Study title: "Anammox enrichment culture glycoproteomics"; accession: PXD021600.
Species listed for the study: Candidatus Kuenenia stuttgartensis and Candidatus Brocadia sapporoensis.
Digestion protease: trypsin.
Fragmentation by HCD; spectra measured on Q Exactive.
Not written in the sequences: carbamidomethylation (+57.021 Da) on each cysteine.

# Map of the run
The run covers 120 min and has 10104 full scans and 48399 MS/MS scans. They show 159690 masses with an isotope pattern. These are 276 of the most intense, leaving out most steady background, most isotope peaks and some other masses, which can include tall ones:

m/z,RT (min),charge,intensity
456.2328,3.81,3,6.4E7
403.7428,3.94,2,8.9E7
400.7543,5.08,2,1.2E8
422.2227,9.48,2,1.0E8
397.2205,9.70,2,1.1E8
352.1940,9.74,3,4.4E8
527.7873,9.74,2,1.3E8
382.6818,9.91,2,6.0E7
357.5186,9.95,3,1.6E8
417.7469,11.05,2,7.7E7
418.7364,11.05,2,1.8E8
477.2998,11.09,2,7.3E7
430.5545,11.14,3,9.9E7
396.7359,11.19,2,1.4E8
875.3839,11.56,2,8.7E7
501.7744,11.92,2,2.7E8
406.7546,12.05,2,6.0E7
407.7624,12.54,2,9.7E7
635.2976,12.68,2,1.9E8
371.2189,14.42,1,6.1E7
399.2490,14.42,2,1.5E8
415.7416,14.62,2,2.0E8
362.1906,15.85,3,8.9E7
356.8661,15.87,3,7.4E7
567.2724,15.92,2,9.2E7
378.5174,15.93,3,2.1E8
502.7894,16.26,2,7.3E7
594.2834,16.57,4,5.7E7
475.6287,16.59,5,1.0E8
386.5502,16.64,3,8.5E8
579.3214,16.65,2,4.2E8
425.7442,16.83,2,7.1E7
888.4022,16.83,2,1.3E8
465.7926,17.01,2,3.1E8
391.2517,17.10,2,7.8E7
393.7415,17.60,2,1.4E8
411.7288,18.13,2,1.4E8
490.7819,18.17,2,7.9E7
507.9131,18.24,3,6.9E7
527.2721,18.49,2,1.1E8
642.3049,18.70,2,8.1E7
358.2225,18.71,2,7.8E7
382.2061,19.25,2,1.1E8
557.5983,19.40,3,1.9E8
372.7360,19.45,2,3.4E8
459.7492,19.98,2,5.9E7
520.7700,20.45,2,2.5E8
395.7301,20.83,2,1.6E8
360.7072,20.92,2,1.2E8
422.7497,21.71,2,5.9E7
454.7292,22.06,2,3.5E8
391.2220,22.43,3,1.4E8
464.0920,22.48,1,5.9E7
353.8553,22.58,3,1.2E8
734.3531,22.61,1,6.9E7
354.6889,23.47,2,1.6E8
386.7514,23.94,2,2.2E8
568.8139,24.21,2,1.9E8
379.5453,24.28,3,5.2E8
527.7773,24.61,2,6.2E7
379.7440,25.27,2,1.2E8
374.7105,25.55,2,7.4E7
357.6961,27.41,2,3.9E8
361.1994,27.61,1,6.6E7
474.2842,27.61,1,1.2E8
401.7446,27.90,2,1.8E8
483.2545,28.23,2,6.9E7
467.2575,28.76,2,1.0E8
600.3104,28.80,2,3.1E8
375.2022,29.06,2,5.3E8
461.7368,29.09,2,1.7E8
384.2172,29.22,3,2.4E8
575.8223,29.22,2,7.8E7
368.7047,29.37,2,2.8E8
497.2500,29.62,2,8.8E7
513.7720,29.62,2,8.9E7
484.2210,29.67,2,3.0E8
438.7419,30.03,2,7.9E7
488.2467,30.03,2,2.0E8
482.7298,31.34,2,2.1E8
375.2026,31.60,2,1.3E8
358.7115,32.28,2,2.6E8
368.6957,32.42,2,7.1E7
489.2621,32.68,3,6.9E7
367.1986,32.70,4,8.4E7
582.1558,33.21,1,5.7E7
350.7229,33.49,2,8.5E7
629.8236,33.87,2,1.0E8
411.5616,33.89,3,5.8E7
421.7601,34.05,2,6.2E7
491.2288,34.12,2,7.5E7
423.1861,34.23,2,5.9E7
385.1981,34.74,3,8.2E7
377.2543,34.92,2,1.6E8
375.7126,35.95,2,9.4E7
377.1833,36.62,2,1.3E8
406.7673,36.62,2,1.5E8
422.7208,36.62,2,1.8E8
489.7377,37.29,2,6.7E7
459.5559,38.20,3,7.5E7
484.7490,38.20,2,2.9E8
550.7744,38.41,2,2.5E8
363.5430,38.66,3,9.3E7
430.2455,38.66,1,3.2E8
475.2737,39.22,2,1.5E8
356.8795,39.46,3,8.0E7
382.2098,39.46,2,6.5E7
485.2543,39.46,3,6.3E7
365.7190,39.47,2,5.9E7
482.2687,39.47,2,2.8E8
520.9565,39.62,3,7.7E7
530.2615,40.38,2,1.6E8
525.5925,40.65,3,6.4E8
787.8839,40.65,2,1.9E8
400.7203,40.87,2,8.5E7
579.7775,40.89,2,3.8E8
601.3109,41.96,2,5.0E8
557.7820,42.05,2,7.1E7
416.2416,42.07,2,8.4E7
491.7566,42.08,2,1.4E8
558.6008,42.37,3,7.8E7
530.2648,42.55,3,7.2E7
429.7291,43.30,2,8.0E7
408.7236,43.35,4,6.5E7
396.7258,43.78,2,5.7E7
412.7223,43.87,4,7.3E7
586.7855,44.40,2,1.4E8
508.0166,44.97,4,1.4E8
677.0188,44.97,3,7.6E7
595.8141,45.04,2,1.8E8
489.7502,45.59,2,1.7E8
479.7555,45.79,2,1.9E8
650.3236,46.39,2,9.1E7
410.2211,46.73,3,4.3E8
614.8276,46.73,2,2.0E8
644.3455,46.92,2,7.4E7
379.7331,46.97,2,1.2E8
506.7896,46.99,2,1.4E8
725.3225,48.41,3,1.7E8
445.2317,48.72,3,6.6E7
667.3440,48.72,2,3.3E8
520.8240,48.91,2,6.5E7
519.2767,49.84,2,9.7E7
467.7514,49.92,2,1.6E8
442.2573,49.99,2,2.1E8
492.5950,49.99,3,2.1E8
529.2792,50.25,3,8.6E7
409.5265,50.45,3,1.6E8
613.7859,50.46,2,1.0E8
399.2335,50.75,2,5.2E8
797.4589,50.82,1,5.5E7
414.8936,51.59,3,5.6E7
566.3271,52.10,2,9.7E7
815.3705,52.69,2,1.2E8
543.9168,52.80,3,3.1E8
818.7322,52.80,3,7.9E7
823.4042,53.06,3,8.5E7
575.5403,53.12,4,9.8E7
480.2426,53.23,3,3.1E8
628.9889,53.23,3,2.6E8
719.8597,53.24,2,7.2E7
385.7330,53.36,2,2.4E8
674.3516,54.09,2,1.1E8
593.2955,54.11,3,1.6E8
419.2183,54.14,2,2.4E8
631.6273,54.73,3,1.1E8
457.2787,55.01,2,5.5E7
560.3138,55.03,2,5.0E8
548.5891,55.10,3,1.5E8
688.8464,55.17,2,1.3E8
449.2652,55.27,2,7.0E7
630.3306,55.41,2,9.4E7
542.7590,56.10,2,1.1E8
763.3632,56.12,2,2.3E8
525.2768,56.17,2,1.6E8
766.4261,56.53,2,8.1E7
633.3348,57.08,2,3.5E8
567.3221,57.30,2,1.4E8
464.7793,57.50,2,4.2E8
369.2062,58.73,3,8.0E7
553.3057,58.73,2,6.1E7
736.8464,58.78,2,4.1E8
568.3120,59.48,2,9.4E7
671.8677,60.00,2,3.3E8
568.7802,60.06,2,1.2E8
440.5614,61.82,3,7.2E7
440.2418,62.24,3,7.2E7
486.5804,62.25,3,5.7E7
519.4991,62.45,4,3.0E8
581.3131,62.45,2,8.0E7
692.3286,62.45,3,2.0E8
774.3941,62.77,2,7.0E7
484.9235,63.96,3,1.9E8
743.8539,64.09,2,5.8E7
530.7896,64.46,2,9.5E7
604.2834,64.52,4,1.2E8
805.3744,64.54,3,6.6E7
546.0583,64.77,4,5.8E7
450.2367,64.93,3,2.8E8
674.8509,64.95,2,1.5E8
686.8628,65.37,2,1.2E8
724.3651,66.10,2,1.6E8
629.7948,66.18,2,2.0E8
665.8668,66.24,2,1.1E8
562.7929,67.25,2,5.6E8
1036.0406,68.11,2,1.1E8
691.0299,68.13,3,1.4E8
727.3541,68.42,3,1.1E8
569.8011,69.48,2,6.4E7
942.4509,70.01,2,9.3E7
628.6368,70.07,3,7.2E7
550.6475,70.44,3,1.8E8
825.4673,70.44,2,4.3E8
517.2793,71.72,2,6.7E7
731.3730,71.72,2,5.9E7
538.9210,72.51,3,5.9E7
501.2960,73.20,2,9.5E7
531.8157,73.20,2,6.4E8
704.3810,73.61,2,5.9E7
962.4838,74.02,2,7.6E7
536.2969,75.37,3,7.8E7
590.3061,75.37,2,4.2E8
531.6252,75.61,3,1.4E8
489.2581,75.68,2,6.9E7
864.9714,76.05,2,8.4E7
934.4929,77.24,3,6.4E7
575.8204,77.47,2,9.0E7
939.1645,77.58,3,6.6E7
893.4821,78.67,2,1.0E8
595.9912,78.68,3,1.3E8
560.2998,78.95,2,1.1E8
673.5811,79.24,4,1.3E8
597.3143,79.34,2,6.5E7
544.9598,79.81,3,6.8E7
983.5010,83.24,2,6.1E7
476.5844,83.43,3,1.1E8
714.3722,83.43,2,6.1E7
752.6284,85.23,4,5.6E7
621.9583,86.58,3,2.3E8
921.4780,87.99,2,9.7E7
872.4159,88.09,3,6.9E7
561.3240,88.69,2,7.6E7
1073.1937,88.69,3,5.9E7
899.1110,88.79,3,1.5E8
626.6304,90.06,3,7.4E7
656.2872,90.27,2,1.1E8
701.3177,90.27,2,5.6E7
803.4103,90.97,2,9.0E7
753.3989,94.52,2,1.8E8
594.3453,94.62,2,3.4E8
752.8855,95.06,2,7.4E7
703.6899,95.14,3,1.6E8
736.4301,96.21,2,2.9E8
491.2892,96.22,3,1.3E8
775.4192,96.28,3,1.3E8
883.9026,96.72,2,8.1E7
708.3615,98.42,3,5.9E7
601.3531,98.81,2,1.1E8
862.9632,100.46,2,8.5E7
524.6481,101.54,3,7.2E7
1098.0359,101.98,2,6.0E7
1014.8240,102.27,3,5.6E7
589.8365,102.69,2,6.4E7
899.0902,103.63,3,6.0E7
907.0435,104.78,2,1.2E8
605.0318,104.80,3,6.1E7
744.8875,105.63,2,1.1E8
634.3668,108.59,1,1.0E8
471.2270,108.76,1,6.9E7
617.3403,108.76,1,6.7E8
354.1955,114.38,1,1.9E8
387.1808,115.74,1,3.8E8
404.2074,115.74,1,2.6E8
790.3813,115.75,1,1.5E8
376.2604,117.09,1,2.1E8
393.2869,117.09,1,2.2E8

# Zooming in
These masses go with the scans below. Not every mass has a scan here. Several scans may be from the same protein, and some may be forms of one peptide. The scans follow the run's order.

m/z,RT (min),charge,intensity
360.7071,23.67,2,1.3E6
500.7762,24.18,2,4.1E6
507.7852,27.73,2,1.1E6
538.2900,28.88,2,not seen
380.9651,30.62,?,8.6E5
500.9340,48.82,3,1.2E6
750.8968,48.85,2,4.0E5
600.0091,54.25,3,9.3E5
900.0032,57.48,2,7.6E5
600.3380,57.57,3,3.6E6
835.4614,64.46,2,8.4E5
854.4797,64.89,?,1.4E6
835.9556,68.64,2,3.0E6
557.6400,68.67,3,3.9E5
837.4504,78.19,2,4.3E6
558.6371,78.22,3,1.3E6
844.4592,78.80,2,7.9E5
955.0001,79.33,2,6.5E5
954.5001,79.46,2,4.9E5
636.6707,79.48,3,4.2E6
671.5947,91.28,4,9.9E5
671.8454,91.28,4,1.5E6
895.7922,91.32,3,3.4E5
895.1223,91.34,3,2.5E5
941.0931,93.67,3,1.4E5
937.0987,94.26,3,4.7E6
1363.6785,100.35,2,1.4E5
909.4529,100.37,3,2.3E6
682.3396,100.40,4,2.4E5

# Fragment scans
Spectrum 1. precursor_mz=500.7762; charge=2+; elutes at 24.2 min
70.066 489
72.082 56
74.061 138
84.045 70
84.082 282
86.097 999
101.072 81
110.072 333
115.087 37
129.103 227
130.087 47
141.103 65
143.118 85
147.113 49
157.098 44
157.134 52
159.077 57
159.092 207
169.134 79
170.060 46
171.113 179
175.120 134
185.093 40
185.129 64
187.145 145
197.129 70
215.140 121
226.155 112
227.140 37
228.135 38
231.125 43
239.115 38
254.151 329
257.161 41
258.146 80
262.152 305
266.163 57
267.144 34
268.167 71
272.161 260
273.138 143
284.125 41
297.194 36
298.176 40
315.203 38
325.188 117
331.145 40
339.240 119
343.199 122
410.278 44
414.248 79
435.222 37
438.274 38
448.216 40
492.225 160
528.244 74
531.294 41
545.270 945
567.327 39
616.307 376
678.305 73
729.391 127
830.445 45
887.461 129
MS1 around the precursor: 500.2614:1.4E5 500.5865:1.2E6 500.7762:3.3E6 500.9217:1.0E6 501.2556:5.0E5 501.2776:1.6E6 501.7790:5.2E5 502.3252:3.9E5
Rank 1: IGTLAPGESR, 0.99
Source protein: DUF11 domain-containing protein (KsCSTR_05100, Q1Q073, Kuenenia stuttgartiensis)
Interpreted peaks: 175.120 [y1]; 262.152 [y2]; 448.216 [y4]; 545.270 [y5]; 273.138 [y5 2+]; 616.307 [y6]; 729.391 [y7]; 830.445 [y8]; 887.461 [y9]; 171.113 [b2]; 272.161 [b3]; 528.244 [y5-NH3]; 254.151 [b3-H2O]; 438.274 [b5-H2O]; 143.118 [a2]; 157.134 [internal-LA-CO]; 159.077 [internal-GT]; 185.129 [internal-LA]; 187.145 [internal-TL-CO]; 197.129 [internal-TL-H2O]; 215.140 [internal-TL]; 284.125 [internal-PGE]; 343.199 [internal-GTLA]; 70.066 [Imm-P]; 74.061 [Imm-T]; 84.045 [Imm-E-H2O]; 86.097 [Imm-L/I]

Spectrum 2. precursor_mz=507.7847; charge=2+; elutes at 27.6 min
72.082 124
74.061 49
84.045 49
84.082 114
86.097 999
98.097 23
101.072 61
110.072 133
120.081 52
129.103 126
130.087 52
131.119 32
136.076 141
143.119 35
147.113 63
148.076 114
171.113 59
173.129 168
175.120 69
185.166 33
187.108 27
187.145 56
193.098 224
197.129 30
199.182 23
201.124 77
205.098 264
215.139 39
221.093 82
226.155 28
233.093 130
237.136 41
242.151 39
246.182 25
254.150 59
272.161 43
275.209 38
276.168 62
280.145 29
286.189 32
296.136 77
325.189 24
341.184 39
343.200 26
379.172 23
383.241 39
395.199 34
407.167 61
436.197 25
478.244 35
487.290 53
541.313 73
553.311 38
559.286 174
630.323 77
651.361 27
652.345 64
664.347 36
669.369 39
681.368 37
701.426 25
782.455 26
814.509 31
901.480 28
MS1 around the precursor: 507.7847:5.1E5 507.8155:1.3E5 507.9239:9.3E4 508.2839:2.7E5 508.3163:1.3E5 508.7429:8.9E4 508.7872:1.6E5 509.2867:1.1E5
Rank 1: IGTLAPGE[+14.0157]SR, 0.45; else IGTLAPGESR[+14.0157], 0.10
Source protein: DUF11 domain-containing protein (KsCSTR_05100, Q1Q073, Kuenenia stuttgartiensis), if the peptide is right
Interpreted peaks (best match): 175.120 [y1]; 559.286 [y5]; 280.145 [y5 2+]; 630.323 [y6]; 901.480 [y9]; 171.113 [b2]; 272.161 [b3]; 254.150 [b3-H2O]; 143.119 [a2]; 343.200 [internal-GTLA]; 74.061 [Imm-T]; 86.097 [Imm-L/I]

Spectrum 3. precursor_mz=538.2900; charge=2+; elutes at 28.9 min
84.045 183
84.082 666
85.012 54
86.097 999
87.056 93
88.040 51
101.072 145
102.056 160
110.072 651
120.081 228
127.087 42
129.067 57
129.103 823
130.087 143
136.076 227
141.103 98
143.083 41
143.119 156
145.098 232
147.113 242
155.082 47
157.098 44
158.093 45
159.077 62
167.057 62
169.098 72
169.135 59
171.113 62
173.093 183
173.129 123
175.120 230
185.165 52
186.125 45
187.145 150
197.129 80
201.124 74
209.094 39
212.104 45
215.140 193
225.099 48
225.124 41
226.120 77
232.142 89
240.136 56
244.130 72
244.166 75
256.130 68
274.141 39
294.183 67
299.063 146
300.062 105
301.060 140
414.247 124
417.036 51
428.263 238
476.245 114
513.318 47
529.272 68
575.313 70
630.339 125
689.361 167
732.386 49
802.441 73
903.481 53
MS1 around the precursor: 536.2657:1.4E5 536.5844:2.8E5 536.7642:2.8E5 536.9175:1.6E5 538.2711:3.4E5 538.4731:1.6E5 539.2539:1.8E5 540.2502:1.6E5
Rank 1: TATLNVTAER, 0.90
Source protein: DUF11 domain-containing protein (KsCSTR_05100, Q1Q073, Kuenenia stuttgartiensis)
Interpreted peaks: 175.120 [y1]; 476.245 [y4]; 575.313 [y5]; 689.361 [y6]; 802.441 [y7]; 903.481 [y8]; 173.093 [b2]; 274.141 [b3]; 158.093 [y1-NH3]; 155.082 [b2-H2O]; 256.130 [b3-H2O]; 145.098 [a2]; 84.045 [Imm-E-H2O]; 86.097 [Imm-L/I]; 87.056 [Imm-N]; 102.056 [Imm-E]

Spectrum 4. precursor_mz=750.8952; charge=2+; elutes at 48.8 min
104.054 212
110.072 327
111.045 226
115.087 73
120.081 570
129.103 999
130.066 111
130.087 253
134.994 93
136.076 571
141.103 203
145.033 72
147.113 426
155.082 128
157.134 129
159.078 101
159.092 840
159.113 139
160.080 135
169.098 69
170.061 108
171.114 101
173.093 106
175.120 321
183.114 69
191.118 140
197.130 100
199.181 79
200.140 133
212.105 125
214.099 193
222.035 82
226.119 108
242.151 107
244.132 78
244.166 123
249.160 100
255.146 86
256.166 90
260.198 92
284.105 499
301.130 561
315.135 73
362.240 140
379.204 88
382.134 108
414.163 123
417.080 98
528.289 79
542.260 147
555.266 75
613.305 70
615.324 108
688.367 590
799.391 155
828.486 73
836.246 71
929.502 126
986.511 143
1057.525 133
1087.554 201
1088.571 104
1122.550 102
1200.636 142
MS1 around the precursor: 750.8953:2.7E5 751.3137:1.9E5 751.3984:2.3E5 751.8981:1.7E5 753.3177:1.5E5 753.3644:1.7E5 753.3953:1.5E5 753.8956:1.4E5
Rank 1: WNLGTLQPNDSKK, 0.98
Source protein: DUF11 domain-containing protein (KsCSTR_05100, Q1Q073, Kuenenia stuttgartiensis)
Interpreted peaks: 147.113 [y1]; 362.240 [y3]; 688.367 [y6]; 929.502 [y8]; 1087.554 [y10]; 1200.636 [y11]; 301.130 [b2]; 129.103 [y1-H2O]; 130.087 [y1-NH3]; 799.391 [y7-NH3]; 284.105 [b2-NH3]; 555.266 [b5-NH3]; 414.163 [internal-PNDS]; 542.260 [internal-PNDSK]; 159.092 [Imm-W]

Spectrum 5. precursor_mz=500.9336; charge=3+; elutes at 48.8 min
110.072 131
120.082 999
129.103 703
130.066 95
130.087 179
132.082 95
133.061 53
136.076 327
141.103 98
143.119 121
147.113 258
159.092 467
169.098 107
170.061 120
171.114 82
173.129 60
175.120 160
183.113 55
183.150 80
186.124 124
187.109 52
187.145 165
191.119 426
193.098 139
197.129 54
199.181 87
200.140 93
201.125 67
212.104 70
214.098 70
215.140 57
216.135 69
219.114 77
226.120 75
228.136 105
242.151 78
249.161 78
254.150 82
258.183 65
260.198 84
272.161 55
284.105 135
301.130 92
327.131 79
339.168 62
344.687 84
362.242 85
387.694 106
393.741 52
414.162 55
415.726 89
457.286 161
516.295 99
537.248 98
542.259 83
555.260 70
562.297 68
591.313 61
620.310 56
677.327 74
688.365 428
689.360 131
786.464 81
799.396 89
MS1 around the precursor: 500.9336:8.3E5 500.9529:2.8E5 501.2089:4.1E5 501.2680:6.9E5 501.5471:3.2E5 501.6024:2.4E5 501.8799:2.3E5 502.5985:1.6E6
Same neutral mass as scan 4, in a different charge state and at about the same time. The peaks in common include scan 4's b2, y1, y3 and y6.
Rank 1: WNLGTLQPNDSKK, 0.90
Source protein: DUF11 domain-containing protein (KsCSTR_05100, Q1Q073, Kuenenia stuttgartiensis)
Interpreted peaks: 147.113 [y1]; 362.242 [y3]; 591.313 [y5]; 688.365 [y6]; 344.687 [y6 2+]; 301.130 [b2]; 129.103 [y1-H2O]; 130.087 [y1-NH3]; 258.183 [y2-NH3]; 799.396 [y7-NH3]; 284.105 [b2-NH3]; 555.260 [b5-NH3]; 254.150 [internal-LGT-H2O]; 272.161 [internal-LGT]; 327.131 [internal-PND]; 414.162 [internal-PNDS]; 542.259 [internal-PNDSK]; 159.092 [Imm-W]

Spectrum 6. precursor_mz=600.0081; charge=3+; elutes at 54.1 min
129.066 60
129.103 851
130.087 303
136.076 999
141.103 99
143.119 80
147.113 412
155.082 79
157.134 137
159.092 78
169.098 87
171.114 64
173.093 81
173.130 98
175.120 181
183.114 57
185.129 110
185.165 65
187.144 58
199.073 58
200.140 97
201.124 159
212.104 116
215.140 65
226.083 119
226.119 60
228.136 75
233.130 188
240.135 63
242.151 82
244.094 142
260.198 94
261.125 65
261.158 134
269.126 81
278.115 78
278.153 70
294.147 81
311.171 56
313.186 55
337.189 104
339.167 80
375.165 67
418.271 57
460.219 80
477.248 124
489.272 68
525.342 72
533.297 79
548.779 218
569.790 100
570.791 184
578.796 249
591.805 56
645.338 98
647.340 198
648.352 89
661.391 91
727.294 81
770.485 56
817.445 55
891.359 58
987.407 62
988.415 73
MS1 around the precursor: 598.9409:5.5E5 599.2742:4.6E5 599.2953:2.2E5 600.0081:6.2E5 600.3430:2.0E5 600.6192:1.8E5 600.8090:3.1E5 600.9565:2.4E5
Rank 1: KLSITVQPNGIGTVENK, 0.90
Source protein: DUF11 domain-containing protein (KsCSTR_05100, Q1Q073, Kuenenia stuttgartiensis)
Interpreted peaks: 147.113 [y1]; 261.158 [y2]; 489.272 [y4]; 647.340 [y6]; 817.445 [y8]; 770.485 [b7]; 129.103 [y1-H2O]; 130.087 [y1-NH3]; 525.342 [b5-H2O]; 228.136 [internal-GIG]; 269.126 [internal-PNG]

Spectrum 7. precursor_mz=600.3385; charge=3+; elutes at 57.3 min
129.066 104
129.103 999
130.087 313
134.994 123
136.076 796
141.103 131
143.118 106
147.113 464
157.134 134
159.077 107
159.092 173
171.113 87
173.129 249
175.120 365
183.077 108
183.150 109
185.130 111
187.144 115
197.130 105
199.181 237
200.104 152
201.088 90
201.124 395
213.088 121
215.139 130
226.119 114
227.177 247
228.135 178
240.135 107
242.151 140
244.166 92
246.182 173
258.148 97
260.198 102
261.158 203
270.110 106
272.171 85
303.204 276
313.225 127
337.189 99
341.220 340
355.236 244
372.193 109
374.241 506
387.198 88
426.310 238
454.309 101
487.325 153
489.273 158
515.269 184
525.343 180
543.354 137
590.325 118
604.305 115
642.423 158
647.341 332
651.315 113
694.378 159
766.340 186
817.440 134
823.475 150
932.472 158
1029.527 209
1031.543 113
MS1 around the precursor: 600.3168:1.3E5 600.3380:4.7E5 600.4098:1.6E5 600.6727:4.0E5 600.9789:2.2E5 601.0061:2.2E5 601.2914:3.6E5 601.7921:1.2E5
Compared with scan 6, this peptide measures about 0.99 Da heavier. Shared peaks include that scan's y1, y2, y4, y6 and y8.
Rank 1: KLSITVQPN[+0.9840]GIGTVENK, 0.90
Source protein: DUF11 domain-containing protein (KsCSTR_05100, Q1Q073, Kuenenia stuttgartiensis)
Interpreted peaks: 147.113 [y1]; 261.158 [y2]; 489.273 [y4]; 590.325 [y5]; 647.341 [y6]; 817.440 [y8]; 932.472 [y9]; 1029.527 [y10]; 515.269 [y10 2+]; 543.354 [b5]; 642.423 [b6]; 129.103 [y1-H2O]; 130.087 [y1-NH3]; 372.193 [y3-H2O]; 525.343 [b5-H2O]; 228.135 [internal-GIG]; 240.135 [internal-GTV-H2O]; 258.148 [internal-GTV]; 270.110 [internal-PN[+0.9840]G]

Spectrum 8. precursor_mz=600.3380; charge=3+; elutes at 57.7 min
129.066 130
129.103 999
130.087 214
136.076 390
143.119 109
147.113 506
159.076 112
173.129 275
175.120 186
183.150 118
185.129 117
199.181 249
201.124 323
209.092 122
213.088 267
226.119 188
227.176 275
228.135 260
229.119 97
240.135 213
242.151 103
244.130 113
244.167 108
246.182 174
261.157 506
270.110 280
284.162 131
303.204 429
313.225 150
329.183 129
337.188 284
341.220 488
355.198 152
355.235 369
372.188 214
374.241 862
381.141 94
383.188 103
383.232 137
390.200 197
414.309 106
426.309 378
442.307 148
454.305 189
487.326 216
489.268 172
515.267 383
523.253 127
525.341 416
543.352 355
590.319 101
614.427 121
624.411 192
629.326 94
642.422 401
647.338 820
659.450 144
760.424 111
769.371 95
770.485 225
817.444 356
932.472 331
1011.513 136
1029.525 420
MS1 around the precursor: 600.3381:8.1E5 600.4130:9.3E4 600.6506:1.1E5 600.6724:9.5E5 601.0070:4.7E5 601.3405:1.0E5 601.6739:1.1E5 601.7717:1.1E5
Same precursor as scan 7 and at about the same time. The peaks in common include scan 7's y2, y4, y5, y6, y8, y9, y10 and y10 2+.
Rank 1: KLSITVQPN[+0.9840]GIGTVENK, 0.99
Source protein: DUF11 domain-containing protein (KsCSTR_05100, Q1Q073, Kuenenia stuttgartiensis)
Interpreted peaks: 147.113 [y1]; 261.157 [y2]; 390.200 [y3]; 489.268 [y4]; 590.319 [y5]; 647.338 [y6]; 760.424 [y7]; 817.444 [y8]; 932.472 [y9]; 1029.525 [y10]; 515.267 [y10 2+]; 442.307 [b4]; 543.352 [b5]; 642.422 [b6]; 770.485 [b7]; 129.103 [y1-H2O]; 130.087 [y1-NH3]; 244.130 [y2-NH3]; 372.188 [y3-H2O]; 629.326 [y6-H2O]; 1011.513 [y10-H2O]; 525.341 [b5-H2O]; 624.411 [b6-H2O]; 414.309 [a4]; 614.427 [a6]; 228.135 [internal-GIG]; 270.110 [internal-PN[+0.9840]G]; 329.183 [internal-TVQ]

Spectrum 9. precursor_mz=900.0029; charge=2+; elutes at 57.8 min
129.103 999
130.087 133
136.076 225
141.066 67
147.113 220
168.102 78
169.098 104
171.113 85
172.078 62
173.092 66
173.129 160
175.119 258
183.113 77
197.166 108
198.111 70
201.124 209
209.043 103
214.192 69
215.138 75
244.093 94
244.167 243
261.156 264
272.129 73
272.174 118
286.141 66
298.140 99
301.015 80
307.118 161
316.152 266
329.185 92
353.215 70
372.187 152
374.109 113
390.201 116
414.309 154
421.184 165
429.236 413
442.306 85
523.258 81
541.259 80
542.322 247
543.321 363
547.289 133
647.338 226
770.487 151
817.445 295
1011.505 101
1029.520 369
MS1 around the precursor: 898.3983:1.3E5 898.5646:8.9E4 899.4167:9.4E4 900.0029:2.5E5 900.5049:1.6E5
The same neutral mass as scan 8, in a different charge state and at about the same time. Shared peaks include scan 8's b4, b7, y1, y2, y3, y6, y8 and y10.
Rank 1: KLSITVQPN[+0.9840]GIGTVENK, 0.85
Source protein: DUF11 domain-containing protein (KsCSTR_05100, Q1Q073, Kuenenia stuttgartiensis)
Interpreted peaks: 147.113 [y1]; 261.156 [y2]; 390.201 [y3]; 647.338 [y6]; 817.445 [y8]; 1029.520 [y10]; 442.306 [b4]; 770.487 [b7]; 129.103 [y1-H2O]; 130.087 [y1-NH3]; 372.187 [y3-H2O]; 1011.505 [y10-H2O]; 214.192 [a2]; 414.309 [a4]; 286.141 [internal-N[+0.9840]GI]; 329.185 [internal-TVQ]

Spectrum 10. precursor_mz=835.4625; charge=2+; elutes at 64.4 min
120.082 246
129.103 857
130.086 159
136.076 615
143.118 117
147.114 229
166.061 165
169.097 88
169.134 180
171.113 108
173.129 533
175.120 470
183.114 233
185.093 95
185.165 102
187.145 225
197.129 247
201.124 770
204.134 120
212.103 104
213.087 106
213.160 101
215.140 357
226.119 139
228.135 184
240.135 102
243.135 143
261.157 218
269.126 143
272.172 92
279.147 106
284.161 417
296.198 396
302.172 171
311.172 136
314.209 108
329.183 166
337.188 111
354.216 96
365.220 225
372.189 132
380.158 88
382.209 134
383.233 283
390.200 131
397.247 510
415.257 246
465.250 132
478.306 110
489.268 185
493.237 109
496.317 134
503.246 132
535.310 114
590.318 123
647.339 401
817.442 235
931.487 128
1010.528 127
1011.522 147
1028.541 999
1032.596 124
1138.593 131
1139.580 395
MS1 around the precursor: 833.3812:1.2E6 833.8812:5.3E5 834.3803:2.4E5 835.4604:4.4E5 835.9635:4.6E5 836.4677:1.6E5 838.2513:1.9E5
Relative to scan 6, the neutral mass is about 128.09 Da lighter. Recurring here: that scan's y1, y2, y4, y6 and y8.
Rank 1: LSITVQPNGIGTVENK, 0.99
Source protein: DUF11 domain-containing protein (KsCSTR_05100, Q1Q073, Kuenenia stuttgartiensis)
Interpreted peaks: 147.114 [y1]; 261.157 [y2]; 390.200 [y3]; 489.268 [y4]; 590.318 [y5]; 647.339 [y6]; 817.442 [y8]; 931.487 [y9]; 1028.541 [y10]; 201.124 [b2]; 314.209 [b3]; 415.257 [b4]; 129.103 [y1-H2O]; 130.086 [y1-NH3]; 372.189 [y3-H2O]; 1010.528 [y10-H2O]; 1011.522 [y10-NH3]; 1138.593 [y11-H2O]; 1139.580 [y11-NH3]; 183.114 [b2-H2O]; 296.198 [b3-H2O]; 397.247 [b4-H2O]; 496.317 [b5-H2O]; 173.129 [a2]; 143.118 [internal-GI-CO]; 171.113 [internal-GI]; 187.145 [internal-IT-CO]; 197.129 [internal-IT-H2O]; 212.103 [internal-PN]; 215.140 [internal-IT]; 226.119 [internal-QP]; 228.135 [internal-VQ]; 269.126 [internal-PNG]; 284.161 [internal-SIT-H2O]; 302.172 [internal-SIT]; 311.172 [internal-TVQ-H2O]; 329.183 [internal-TVQ]; 382.209 [internal-PNGI]

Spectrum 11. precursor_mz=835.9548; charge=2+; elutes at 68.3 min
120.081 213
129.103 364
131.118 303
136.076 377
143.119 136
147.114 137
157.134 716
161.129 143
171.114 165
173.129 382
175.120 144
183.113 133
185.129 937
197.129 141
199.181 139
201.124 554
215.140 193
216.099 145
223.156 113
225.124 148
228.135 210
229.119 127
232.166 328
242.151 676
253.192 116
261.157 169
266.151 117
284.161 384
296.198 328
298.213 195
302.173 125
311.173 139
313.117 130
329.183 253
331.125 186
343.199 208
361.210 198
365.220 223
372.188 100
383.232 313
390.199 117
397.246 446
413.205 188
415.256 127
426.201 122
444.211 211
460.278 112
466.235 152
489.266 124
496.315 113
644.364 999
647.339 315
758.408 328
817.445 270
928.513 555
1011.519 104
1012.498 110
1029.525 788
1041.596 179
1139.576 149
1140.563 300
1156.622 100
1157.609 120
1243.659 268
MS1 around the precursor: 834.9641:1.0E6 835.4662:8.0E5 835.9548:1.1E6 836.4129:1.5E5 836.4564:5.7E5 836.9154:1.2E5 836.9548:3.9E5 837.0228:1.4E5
Relative to scan 10, the neutral mass is about 0.98 Da heavier. The peaks in common include scan 10's b2, b4, y1, y2, y3, y4, y6 and y8. Shifted by that mass: scan 10's y10 to 1029.525.
Rank 1: LSITVQPN[+0.9840]GIGTVENK, 0.95
Source protein: DUF11 domain-containing protein (KsCSTR_05100, Q1Q073, Kuenenia stuttgartiensis)
Interpreted peaks: 147.114 [y1]; 261.157 [y2]; 390.199 [y3]; 489.266 [y4]; 647.339 [y6]; 817.445 [y8]; 1029.525 [y10]; 201.124 [b2]; 415.256 [b4]; 129.103 [y1-H2O]; 372.188 [y3-H2O]; 1011.519 [y10-H2O]; 1012.498 [y10-NH3]; 1139.576 [y11-H2O]; 1140.563 [y11-NH3]; 183.113 [b2-H2O]; 296.198 [b3-H2O]; 397.246 [b4-H2O]; 496.315 [b5-H2O]; 173.129 [a2]; 228.135 [internal-GIG]; 284.161 [internal-SIT-H2O]; 302.173 [internal-SIT]; 311.173 [internal-TVQ-H2O]; 329.183 [internal-TVQ]; 444.211 [internal-TVEN]

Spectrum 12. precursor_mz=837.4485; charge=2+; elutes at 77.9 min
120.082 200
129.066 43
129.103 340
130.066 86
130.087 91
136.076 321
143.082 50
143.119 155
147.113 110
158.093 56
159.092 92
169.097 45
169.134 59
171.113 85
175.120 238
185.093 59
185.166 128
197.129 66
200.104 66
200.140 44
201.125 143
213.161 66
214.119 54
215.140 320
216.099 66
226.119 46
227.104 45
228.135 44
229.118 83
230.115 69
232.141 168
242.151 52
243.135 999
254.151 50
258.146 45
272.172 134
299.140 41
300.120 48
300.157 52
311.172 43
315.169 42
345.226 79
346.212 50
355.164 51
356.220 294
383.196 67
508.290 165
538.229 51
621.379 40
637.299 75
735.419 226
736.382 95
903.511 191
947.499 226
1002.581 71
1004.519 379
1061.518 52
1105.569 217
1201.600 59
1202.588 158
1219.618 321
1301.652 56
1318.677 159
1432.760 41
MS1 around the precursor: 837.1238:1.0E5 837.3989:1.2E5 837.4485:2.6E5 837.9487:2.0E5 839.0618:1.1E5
Rank 1: LEIVNTGPDNIYLGR, 0.99
Source protein: DUF11 domain-containing protein (KsCSTR_05100, Q1Q073, Kuenenia stuttgartiensis)
Interpreted peaks: 175.120 [y1]; 232.141 [y2]; 345.226 [y3]; 508.290 [y4]; 621.379 [y5]; 735.419 [y6]; 947.499 [y8]; 1004.519 [y9]; 1105.569 [y10]; 1219.618 [y11]; 1318.677 [y12]; 243.135 [b2]; 356.220 [b3]; 158.093 [y1-NH3]; 1201.600 [y11-H2O]; 1202.588 [y11-NH3]; 1301.652 [y12-NH3]; 215.140 [a2]; 143.119 [internal-LG-CO]; 171.113 [internal-LG]; 185.166 [internal-IV-CO]; 200.140 [internal-NI-CO]; 213.161 [internal-IV]; 214.119 [internal-VN]; 216.099 [internal-NT]; 228.135 [internal-NI]; 315.169 [internal-VNT]; 136.076 [Imm-Y]

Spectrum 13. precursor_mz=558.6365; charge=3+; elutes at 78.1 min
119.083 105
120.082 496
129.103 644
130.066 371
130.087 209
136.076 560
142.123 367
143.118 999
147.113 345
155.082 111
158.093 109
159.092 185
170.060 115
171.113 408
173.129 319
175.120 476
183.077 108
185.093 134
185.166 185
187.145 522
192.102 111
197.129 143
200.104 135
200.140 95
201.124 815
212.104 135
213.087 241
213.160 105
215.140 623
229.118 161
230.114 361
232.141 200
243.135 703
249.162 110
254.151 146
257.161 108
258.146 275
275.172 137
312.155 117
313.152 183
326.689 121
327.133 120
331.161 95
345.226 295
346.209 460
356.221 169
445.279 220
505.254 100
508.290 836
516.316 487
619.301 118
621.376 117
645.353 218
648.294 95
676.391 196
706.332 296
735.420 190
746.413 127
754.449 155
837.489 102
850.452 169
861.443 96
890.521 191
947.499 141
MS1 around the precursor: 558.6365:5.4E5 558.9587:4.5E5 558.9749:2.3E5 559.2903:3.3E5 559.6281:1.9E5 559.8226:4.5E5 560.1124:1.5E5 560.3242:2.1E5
The same neutral mass as scan 12, at another charge and at about the same time. The peaks in common include that scan's b3, y1, y2, y3, y4, y5, y6 and y8.
Rank 1: LEIVNTGPDNIYLGR, 0.99
Source protein: DUF11 domain-containing protein (KsCSTR_05100, Q1Q073, Kuenenia stuttgartiensis)
Interpreted peaks: 175.120 [y1]; 232.141 [y2]; 345.226 [y3]; 508.290 [y4]; 621.376 [y5]; 735.420 [y6]; 850.452 [y7]; 947.499 [y8]; 243.135 [b2]; 356.221 [b3]; 158.093 [y1-NH3]; 215.140 [a2]; 327.133 [internal-PDN]; 136.076 [Imm-Y]

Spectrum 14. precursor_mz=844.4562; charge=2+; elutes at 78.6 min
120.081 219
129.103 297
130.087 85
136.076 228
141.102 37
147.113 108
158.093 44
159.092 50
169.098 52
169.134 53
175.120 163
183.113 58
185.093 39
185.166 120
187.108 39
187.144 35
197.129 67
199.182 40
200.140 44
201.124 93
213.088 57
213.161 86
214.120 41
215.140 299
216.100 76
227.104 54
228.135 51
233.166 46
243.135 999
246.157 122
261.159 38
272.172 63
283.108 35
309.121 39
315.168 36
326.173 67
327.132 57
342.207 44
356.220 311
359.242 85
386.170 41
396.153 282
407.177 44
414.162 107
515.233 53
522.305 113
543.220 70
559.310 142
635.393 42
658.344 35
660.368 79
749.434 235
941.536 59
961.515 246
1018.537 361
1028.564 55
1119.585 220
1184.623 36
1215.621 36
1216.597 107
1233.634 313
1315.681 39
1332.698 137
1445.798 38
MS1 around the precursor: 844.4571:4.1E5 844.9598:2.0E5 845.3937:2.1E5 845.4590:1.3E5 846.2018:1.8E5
Rank 1: LEIVNTGPDNIYLGR[+14.0157], 0.45
Source protein: DUF11 domain-containing protein (KsCSTR_05100, Q1Q073, Kuenenia stuttgartiensis), if the peptide is right
Interpreted peaks: 246.157 [y2]; 359.242 [y3]; 522.305 [y4]; 635.393 [y5]; 749.434 [y6]; 961.515 [y8]; 1018.537 [y9]; 1119.585 [y10]; 1233.634 [y11]; 1332.698 [y12]; 243.135 [b2]; 356.220 [b3]; 1215.621 [y11-H2O]; 1216.597 [y11-NH3]; 1315.681 [y12-NH3]; 658.344 [y12-NH3 2+]; 215.140 [a2]; 185.093 [internal-PD-CO]; 185.166 [internal-IV-CO]; 200.140 [internal-NI-CO]; 213.088 [internal-PD]; 213.161 [internal-IV]; 214.120 [internal-VN]; 216.100 [internal-NT]; 228.135 [internal-NI]; 315.168 [internal-VNT]; 327.132 [internal-PDN]; 342.207 [internal-EIV]; 136.076 [Imm-Y]

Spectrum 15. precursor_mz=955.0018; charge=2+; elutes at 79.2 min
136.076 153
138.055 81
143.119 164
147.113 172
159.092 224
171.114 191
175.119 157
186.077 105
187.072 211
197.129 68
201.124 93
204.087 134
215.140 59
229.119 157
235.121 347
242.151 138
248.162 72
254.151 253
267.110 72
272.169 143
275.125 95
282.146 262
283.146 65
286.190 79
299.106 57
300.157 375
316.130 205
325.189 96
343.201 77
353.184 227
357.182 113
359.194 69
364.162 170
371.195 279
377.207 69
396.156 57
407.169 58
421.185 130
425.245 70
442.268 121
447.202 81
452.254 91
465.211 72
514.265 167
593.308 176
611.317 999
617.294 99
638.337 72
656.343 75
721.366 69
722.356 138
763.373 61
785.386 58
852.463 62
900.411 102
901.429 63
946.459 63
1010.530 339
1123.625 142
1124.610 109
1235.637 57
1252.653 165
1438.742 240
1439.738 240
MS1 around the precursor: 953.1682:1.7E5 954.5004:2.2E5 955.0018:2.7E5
Rank 1: EGIAVWELGTLQPHETK at M+1, 0.99
Source protein: DUF11 domain-containing protein (KsCSTR_05100, Q1Q073, Kuenenia stuttgartiensis)
Interpreted peaks: 147.113 [y1]; 248.162 [y2]; 377.207 [y3]; 514.265 [y4]; 611.317 [y5]; 852.463 [y7]; 1010.530 [y9]; 1123.625 [y10]; 1252.653 [y11]; 1438.742 [y12]; 187.072 [b2]; 300.157 [b3]; 371.195 [b4]; 656.343 [b6]; 785.386 [b7]; 359.194 [y3-H2O]; 593.308 [y5-H2O]; 721.366 [y6-H2O]; 722.356 [y6-NH3]; 1235.637 [y11-NH3]; 282.146 [b3-H2O]; 353.184 [b4-H2O]; 452.254 [b5-H2O]; 638.337 [b6-H2O]; 343.201 [a4]; 143.119 [internal-GI-CO]; 171.114 [internal-GI]; 197.129 [internal-TL-H2O]; 215.140 [internal-TL]; 235.121 [internal-PH]; 242.151 [internal-LQ]; 267.110 [internal-HE]; 316.130 [internal-WE]; 364.162 [internal-PHE]; 465.211 [internal-PHET]; 159.092 [Imm-W]; 1439.738 [y12 isotope]

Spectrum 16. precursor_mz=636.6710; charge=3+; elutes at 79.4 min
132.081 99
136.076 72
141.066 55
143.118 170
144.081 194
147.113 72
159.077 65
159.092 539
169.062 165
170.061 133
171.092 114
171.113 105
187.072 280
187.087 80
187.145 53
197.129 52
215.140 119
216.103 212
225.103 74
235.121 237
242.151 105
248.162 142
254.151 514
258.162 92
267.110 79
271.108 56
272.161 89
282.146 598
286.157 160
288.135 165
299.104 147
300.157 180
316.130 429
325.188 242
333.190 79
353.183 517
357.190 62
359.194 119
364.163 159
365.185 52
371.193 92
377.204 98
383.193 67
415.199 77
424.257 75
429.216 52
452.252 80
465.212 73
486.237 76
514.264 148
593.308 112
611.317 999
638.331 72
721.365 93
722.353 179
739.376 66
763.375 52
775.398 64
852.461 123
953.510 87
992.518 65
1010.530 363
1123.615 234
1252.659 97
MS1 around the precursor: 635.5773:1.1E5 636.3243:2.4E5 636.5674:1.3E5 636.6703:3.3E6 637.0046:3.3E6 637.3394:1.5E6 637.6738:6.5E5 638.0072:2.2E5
Rank 1: EGIAVWELGTLQPHETK, 0.99
Source protein: DUF11 domain-containing protein (KsCSTR_05100, Q1Q073, Kuenenia stuttgartiensis)
Interpreted peaks: 147.113 [y1]; 248.162 [y2]; 377.204 [y3]; 514.264 [y4]; 611.317 [y5]; 739.376 [y6]; 852.461 [y7]; 953.510 [y8]; 1010.530 [y9]; 1123.615 [y10]; 1252.659 [y11]; 187.072 [b2]; 300.157 [b3]; 371.193 [b4]; 359.194 [y3-H2O]; 593.308 [y5-H2O]; 721.365 [y6-H2O]; 722.353 [y6-NH3]; 992.518 [y9-H2O]; 169.062 [b2-H2O]; 282.146 [b3-H2O]; 353.183 [b4-H2O]; 452.252 [b5-H2O]; 638.331 [b6-H2O]; 159.077 [a2]; 272.161 [a3]; 143.118 [internal-GI-CO]; 171.113 [internal-GI]; 187.145 [internal-TL-CO]; 197.129 [internal-TL-H2O]; 215.140 [internal-TL]; 235.121 [internal-PH]; 242.151 [internal-LQ]; 258.162 [internal-VW-CO]; 267.110 [internal-HE]; 286.157 [internal-VW]; 288.135 [internal-WE-CO]; 316.130 [internal-WE]; 364.163 [internal-PHE]; 415.199 [internal-VWE]; 429.216 [internal-WEL]; 465.212 [internal-PHET]; 486.237 [internal-AVWE]; 159.092 [Imm-W]

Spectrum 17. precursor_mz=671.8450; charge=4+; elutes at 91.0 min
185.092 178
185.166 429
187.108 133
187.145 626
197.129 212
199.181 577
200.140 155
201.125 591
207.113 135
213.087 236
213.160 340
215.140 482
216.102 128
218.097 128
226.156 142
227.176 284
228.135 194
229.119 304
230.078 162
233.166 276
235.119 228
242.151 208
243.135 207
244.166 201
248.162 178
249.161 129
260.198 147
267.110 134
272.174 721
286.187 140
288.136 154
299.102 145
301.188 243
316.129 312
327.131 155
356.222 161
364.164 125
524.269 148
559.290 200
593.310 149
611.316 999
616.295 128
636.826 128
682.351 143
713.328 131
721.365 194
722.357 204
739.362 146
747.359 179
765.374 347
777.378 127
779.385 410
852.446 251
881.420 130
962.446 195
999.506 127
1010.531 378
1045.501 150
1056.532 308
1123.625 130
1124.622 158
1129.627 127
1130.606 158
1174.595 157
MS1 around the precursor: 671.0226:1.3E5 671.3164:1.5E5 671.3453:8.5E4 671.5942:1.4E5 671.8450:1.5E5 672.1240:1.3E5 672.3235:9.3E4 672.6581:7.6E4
Rank 1: SINDSMKEGIAVWELGTLQPHETK at M+1, 0.85
Source protein: DUF11 domain-containing protein (KsCSTR_05100, Q1Q073, Kuenenia stuttgartiensis)
Interpreted peaks: 248.162 [y2]; 611.316 [y5]; 1010.531 [y9]; 1123.625 [y10]; 201.125 [b2]; 593.310 [y5-H2O]; 721.365 [y6-H2O]; 722.357 [y6-NH3]; 242.151 [internal-GIA]; 364.164 [internal-PHE]; 1124.622 [y10 isotope]

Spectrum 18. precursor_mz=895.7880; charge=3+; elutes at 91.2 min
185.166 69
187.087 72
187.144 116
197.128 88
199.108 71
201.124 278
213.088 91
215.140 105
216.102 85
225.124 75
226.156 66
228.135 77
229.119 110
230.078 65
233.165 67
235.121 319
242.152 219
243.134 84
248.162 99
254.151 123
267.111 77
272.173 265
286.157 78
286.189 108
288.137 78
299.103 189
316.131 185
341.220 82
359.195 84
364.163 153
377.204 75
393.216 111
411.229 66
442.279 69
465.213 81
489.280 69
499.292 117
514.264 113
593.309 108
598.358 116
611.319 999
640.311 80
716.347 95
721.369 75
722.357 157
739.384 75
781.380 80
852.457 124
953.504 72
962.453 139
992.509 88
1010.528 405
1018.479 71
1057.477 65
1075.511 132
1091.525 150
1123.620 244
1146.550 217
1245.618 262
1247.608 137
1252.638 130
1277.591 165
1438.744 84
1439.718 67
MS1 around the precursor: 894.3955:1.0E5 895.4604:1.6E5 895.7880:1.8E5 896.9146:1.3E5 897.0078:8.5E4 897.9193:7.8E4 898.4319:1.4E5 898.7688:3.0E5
Rank 1: SINDSMKEGIAVWELGTLQPHETK at M+2, 0.99
Source protein: DUF11 domain-containing protein (KsCSTR_05100, Q1Q073, Kuenenia stuttgartiensis)
Interpreted peaks: 248.162 [y2]; 377.204 [y3]; 514.264 [y4]; 611.319 [y5]; 739.384 [y6]; 852.457 [y7]; 953.504 [y8]; 1010.528 [y9]; 1123.620 [y10]; 1252.638 [y11]; 1438.744 [y12]; 201.124 [b2]; 1075.511 [b10]; 1146.550 [b11]; 1245.618 [b12]; 716.347 [b13 2+]; 359.195 [y3-H2O]; 593.309 [y5-H2O]; 721.369 [y6-H2O]; 722.357 [y6-NH3]; 992.509 [y9-H2O]; 187.144 [internal-TL-CO]; 197.128 [internal-TL-H2O]; 215.140 [internal-TL]; 225.124 [internal-EL-H2O]; 228.135 [internal-IN]; 230.078 [internal-ND]; 235.121 [internal-PH]; 242.152 [internal-LQ]; 243.134 [internal-EL]; 267.111 [internal-HE]; 286.157 [internal-VW]; 288.137 [internal-WE-CO]; 316.131 [internal-WE]; 341.220 [internal-GIAV]; 364.163 [internal-PHE]; 465.213 [internal-PHET]

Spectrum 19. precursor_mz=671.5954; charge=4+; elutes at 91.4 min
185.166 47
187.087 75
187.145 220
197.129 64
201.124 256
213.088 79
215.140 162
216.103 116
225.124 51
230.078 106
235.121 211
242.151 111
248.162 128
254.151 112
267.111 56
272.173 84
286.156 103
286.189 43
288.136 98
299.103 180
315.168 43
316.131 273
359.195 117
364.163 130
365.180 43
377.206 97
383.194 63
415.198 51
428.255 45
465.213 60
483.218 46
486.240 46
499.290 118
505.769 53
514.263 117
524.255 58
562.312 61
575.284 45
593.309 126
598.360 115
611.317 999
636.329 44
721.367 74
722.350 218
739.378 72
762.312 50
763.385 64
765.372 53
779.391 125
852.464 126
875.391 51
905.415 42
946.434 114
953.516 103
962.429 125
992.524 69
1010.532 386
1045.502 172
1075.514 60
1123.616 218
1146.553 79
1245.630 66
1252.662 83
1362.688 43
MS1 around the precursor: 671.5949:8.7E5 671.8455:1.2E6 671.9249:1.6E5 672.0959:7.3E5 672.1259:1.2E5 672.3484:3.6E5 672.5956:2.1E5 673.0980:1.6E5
Compared with scan 16, this peptide measures about 775.36 Da heavier. Recurring here: that scan's y4, y5, y6, y7, y8, y9, y10 and y11. Shifted by that mass: scan 16's b2 to 962.429 (b9 here), b3 to 1075.514 (b10 here), b4 to 1146.553 (b11 here).
Rank 1: SINDSMKEGIAVWELGTLQPHETK, 0.99
Source protein: DUF11 domain-containing protein (KsCSTR_05100, Q1Q073, Kuenenia stuttgartiensis)
Interpreted peaks: 248.162 [y2]; 377.206 [y3]; 514.263 [y4]; 611.317 [y5]; 739.378 [y6]; 852.464 [y7]; 953.516 [y8]; 1010.532 [y9]; 505.769 [y9 2+]; 1123.616 [y10]; 562.312 [y10 2+]; 1252.662 [y11]; 201.124 [b2]; 315.168 [b3]; 905.415 [b8]; 962.429 [b9]; 1075.514 [b10]; 1146.553 [b11]; 1245.630 [b12]; 359.195 [y3-H2O]; 593.309 [y5-H2O]; 721.367 [y6-H2O]; 722.350 [y6-NH3]; 992.524 [y9-H2O]; 187.145 [internal-TL-CO]; 197.129 [internal-TL-H2O]; 215.140 [internal-TL]; 230.078 [internal-ND]; 235.121 [internal-PH]; 242.151 [internal-LQ]; 267.111 [internal-HE]; 286.156 [internal-VW]; 288.136 [internal-WE-CO]; 316.131 [internal-WE]; 364.163 [internal-PHE]; 415.198 [internal-VWE]; 428.255 [internal-KEGI]; 465.213 [internal-PHET]; 486.240 [internal-AVWE]

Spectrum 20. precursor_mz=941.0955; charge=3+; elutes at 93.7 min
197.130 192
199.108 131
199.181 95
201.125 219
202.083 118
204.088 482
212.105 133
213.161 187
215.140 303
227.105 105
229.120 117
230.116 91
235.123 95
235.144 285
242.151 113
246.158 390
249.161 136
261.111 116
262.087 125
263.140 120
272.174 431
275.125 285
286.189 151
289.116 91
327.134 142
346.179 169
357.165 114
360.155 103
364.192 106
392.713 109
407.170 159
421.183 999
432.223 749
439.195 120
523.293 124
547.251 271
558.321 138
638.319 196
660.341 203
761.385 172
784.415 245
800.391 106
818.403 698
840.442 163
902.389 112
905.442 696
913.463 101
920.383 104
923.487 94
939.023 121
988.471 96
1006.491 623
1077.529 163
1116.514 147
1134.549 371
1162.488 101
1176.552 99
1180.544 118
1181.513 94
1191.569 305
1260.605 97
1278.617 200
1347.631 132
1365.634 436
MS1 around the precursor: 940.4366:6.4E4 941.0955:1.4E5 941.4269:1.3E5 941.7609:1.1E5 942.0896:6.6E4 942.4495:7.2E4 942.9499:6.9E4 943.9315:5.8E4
Rank 1: ITCTLEDSMEYISSGGATSGTIDGEGR[+14.0157], 0.75; else ITCTLEDSMEYISSGGATSGTIDGE[+14.0157]GR, 0.10
Source protein: DUF11 domain-containing protein (KsCSTR_05100, Q1Q073, Kuenenia stuttgartiensis)
Interpreted peaks (best match): 246.158 [y2]; 432.223 [y4]; 547.251 [y5]; 660.341 [y6]; 761.385 [y7]; 818.403 [y8]; 905.442 [y9]; 1006.491 [y10]; 1077.529 [y11]; 1134.549 [y12]; 1191.569 [y13]; 1278.617 [y14]; 1365.634 [y15]; 215.140 [b2]; 800.391 [y8-H2O]; 988.471 [y10-H2O]; 1260.605 [y14-H2O]; 1347.631 [y15-H2O]; 197.130 [b2-H2O]; 357.165 [b3-H2O]; 902.389 [b8-H2O]; 1162.488 [b10-H2O]; 201.125 [internal-IS]; 202.083 [internal-SGG]; 212.105 [internal-GAT-H2O]; 229.120 [internal-ID]; 230.116 [internal-GAT]; 262.087 [internal-TC]; 289.116 [internal-SSGG]; 346.179 [internal-YIS-H2O]; 364.192 [internal-YIS]

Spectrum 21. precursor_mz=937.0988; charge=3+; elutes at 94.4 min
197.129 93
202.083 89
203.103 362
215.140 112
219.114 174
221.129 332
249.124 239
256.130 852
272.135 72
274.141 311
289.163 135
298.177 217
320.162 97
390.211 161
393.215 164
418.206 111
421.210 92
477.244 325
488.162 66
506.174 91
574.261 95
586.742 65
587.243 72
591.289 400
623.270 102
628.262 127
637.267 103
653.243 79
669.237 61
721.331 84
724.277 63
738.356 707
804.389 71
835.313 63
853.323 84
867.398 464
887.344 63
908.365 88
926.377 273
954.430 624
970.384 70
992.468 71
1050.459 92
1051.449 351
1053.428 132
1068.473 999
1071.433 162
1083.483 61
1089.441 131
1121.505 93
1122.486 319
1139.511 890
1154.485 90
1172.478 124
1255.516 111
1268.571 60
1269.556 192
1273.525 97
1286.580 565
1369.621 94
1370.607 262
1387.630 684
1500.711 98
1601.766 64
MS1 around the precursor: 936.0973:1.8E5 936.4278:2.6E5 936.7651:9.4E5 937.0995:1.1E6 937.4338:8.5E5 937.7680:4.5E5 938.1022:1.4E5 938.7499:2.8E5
Rank 1: ITCTLEDSMEYISSGGATSGTIDGEGR at M+2, 0.45
Source protein: DUF11 domain-containing protein (KsCSTR_05100, Q1Q073, Kuenenia stuttgartiensis), if the peptide is right
Interpreted peaks: 418.206 [y4]; 804.389 [y8]; 992.468 [y10]; 215.140 [b2]; 1051.449 [b9]; 197.129 [b2-H2O]

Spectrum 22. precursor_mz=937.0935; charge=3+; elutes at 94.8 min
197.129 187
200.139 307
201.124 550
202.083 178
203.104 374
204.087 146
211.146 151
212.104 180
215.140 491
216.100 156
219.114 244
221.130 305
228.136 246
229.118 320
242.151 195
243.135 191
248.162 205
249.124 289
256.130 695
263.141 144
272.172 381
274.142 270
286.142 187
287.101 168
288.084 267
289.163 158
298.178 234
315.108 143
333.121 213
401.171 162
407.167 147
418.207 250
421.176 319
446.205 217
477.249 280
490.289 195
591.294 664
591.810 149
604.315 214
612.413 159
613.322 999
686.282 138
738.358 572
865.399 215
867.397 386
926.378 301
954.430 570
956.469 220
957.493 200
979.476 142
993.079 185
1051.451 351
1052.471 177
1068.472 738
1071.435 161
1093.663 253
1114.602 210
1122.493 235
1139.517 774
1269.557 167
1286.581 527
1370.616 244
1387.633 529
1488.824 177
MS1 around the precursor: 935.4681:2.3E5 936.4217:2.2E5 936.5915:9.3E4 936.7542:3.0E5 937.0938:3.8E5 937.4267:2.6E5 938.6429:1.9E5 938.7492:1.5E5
Rank 1: ITCTLEDSMEYISSGGATSGTIDGEGR at M+2, 0.40
Source protein: DUF11 domain-containing protein (KsCSTR_05100, Q1Q073, Kuenenia stuttgartiensis), if the peptide is right
Interpreted peaks: 418.207 [y4]; 446.205 [y9 2+]; 215.140 [b2]; 1051.451 [b9]; 401.171 [y4-NH3]; 197.129 [b2-H2O]

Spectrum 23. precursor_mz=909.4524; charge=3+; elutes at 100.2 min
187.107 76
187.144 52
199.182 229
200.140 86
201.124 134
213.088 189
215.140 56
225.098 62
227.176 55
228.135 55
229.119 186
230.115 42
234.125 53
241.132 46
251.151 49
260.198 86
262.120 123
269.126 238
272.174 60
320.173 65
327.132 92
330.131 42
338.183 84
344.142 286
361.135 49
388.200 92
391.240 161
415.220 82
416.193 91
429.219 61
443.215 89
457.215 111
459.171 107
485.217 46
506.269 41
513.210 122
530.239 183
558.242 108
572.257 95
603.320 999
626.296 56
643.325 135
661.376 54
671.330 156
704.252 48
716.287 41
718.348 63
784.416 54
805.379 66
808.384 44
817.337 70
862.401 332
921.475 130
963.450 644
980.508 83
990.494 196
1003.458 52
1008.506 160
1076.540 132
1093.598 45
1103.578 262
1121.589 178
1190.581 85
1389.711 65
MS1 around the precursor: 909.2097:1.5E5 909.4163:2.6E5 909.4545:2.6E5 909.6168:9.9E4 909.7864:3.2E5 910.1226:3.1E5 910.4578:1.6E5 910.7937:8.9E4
Rank 1: IDDVEVIHSLPGNFNITGSDPDMLK, 0.99
Source protein: DUF11 domain-containing protein (KsCSTR_05100, Q1Q073, Kuenenia stuttgartiensis)
Interpreted peaks: 260.198 [y2]; 391.240 [y3]; 506.269 [y4]; 603.320 [y5]; 718.348 [y6]; 805.379 [y7]; 862.401 [y8]; 963.450 [y9]; 1076.540 [y10]; 1190.581 [y11]; 229.119 [b2]; 344.142 [b3]; 443.215 [b4]; 572.257 [b5]; 671.330 [b6]; 784.416 [b7]; 921.475 [b8]; 1008.506 [b9]; 1121.589 [b10]; 1389.711 [b13]; 990.494 [b9-H2O]; 1103.578 [b10-H2O]; 201.124 [a2]; 415.220 [a4]; 980.508 [a9]; 1093.598 [a10]; 187.144 [internal-IT-CO]; 200.140 [internal-NI-CO]; 213.088 [internal-DP]; 215.140 [internal-IT]; 225.098 [internal-HS]; 228.135 [internal-NI]; 234.125 [internal-NF-CO]; 251.151 [internal-IH]; 262.120 [internal-NF]; 269.126 [internal-PGN]; 320.173 [internal-IHS-H2O]; 330.131 [internal-DDV]; 338.183 [internal-IHS]; 361.135 [internal-TGSD]; 416.193 [internal-PGNF]; 457.215 [internal-PDML]; 459.171 [internal-DDVE]; 530.239 [internal-PGNFN]; 643.325 [internal-PGNFNI]

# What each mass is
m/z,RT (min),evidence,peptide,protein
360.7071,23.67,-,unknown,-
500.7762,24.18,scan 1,IGTLAPGESR,DUF11 domain-containing protein (Q1Q073)
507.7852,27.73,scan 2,IGTLAPGE[+14.0157]SR (only a guess),"DUF11 domain-containing protein (Q1Q073), if the peptide is right"
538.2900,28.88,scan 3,TATLNVTAER,DUF11 domain-containing protein (Q1Q073)
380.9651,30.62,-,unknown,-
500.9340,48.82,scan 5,WNLGTLQPNDSKK,DUF11 domain-containing protein (Q1Q073)
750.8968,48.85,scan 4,WNLGTLQPNDSKK,DUF11 domain-containing protein (Q1Q073)
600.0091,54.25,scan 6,KLSITVQPNGIGTVENK,DUF11 domain-containing protein (Q1Q073)
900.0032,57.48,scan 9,KLSITVQPN[+0.9840]GIGTVENK,DUF11 domain-containing protein (Q1Q073)
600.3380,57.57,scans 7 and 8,KLSITVQPN[+0.9840]GIGTVENK,DUF11 domain-containing protein (Q1Q073)
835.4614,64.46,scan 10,LSITVQPNGIGTVENK,DUF11 domain-containing protein (Q1Q073)
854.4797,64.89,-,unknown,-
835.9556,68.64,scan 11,LSITVQPN[+0.9840]GIGTVENK,DUF11 domain-containing protein (Q1Q073)
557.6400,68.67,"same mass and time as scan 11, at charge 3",LSITVQPN[+0.9840]GIGTVENK,DUF11 domain-containing protein (Q1Q073)
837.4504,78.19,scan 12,LEIVNTGPDNIYLGR,DUF11 domain-containing protein (Q1Q073)
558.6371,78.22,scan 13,LEIVNTGPDNIYLGR,DUF11 domain-containing protein (Q1Q073)
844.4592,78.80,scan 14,LEIVNTGPDNIYLGR[+14.0157] (only a guess),"DUF11 domain-containing protein (Q1Q073), if the peptide is right"
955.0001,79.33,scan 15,EGIAVWELGTLQPHETK at M+1,DUF11 domain-containing protein (Q1Q073)
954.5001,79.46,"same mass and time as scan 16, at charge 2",EGIAVWELGTLQPHETK,DUF11 domain-containing protein (Q1Q073)
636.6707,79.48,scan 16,EGIAVWELGTLQPHETK,DUF11 domain-containing protein (Q1Q073)
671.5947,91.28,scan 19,SINDSMKEGIAVWELGTLQPHETK,DUF11 domain-containing protein (Q1Q073)
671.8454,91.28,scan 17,SINDSMKEGIAVWELGTLQPHETK at M+1,DUF11 domain-containing protein (Q1Q073)
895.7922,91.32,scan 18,SINDSMKEGIAVWELGTLQPHETK at M+2,DUF11 domain-containing protein (Q1Q073)
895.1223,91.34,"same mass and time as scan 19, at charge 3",SINDSMKEGIAVWELGTLQPHETK,DUF11 domain-containing protein (Q1Q073)
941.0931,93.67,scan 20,ITCTLEDSMEYISSGGATSGTIDGEGR[+14.0157] (site uncertain),DUF11 domain-containing protein (Q1Q073)
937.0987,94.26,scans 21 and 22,ITCTLEDSMEYISSGGATSGTIDGEGR at M+2 (only a guess),"DUF11 domain-containing protein (Q1Q073), if the peptide is right"
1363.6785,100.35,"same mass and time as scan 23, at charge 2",IDDVEVIHSLPGNFNITGSDPDMLK,DUF11 domain-containing protein (Q1Q073)
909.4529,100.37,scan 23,IDDVEVIHSLPGNFNITGSDPDMLK,DUF11 domain-containing protein (Q1Q073)
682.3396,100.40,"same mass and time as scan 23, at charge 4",IDDVEVIHSLPGNFNITGSDPDMLK,DUF11 domain-containing protein (Q1Q073)

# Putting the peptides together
- Scans 1, 3, 4, 5, 6, 7, 8, 9, 10, 11, 12, 13, 15, 16, 17, 18, 19, 20 and 23: 10 peptides of DUF11 domain-containing protein (KsCSTR_05100, Q1Q073, Kuenenia stuttgartiensis). These scans cover residues 123-171, 265-284, 316-330, 377-405 and 466-492 of its 547 residues. Scans 2, 14, 21 and 22 may belong here too.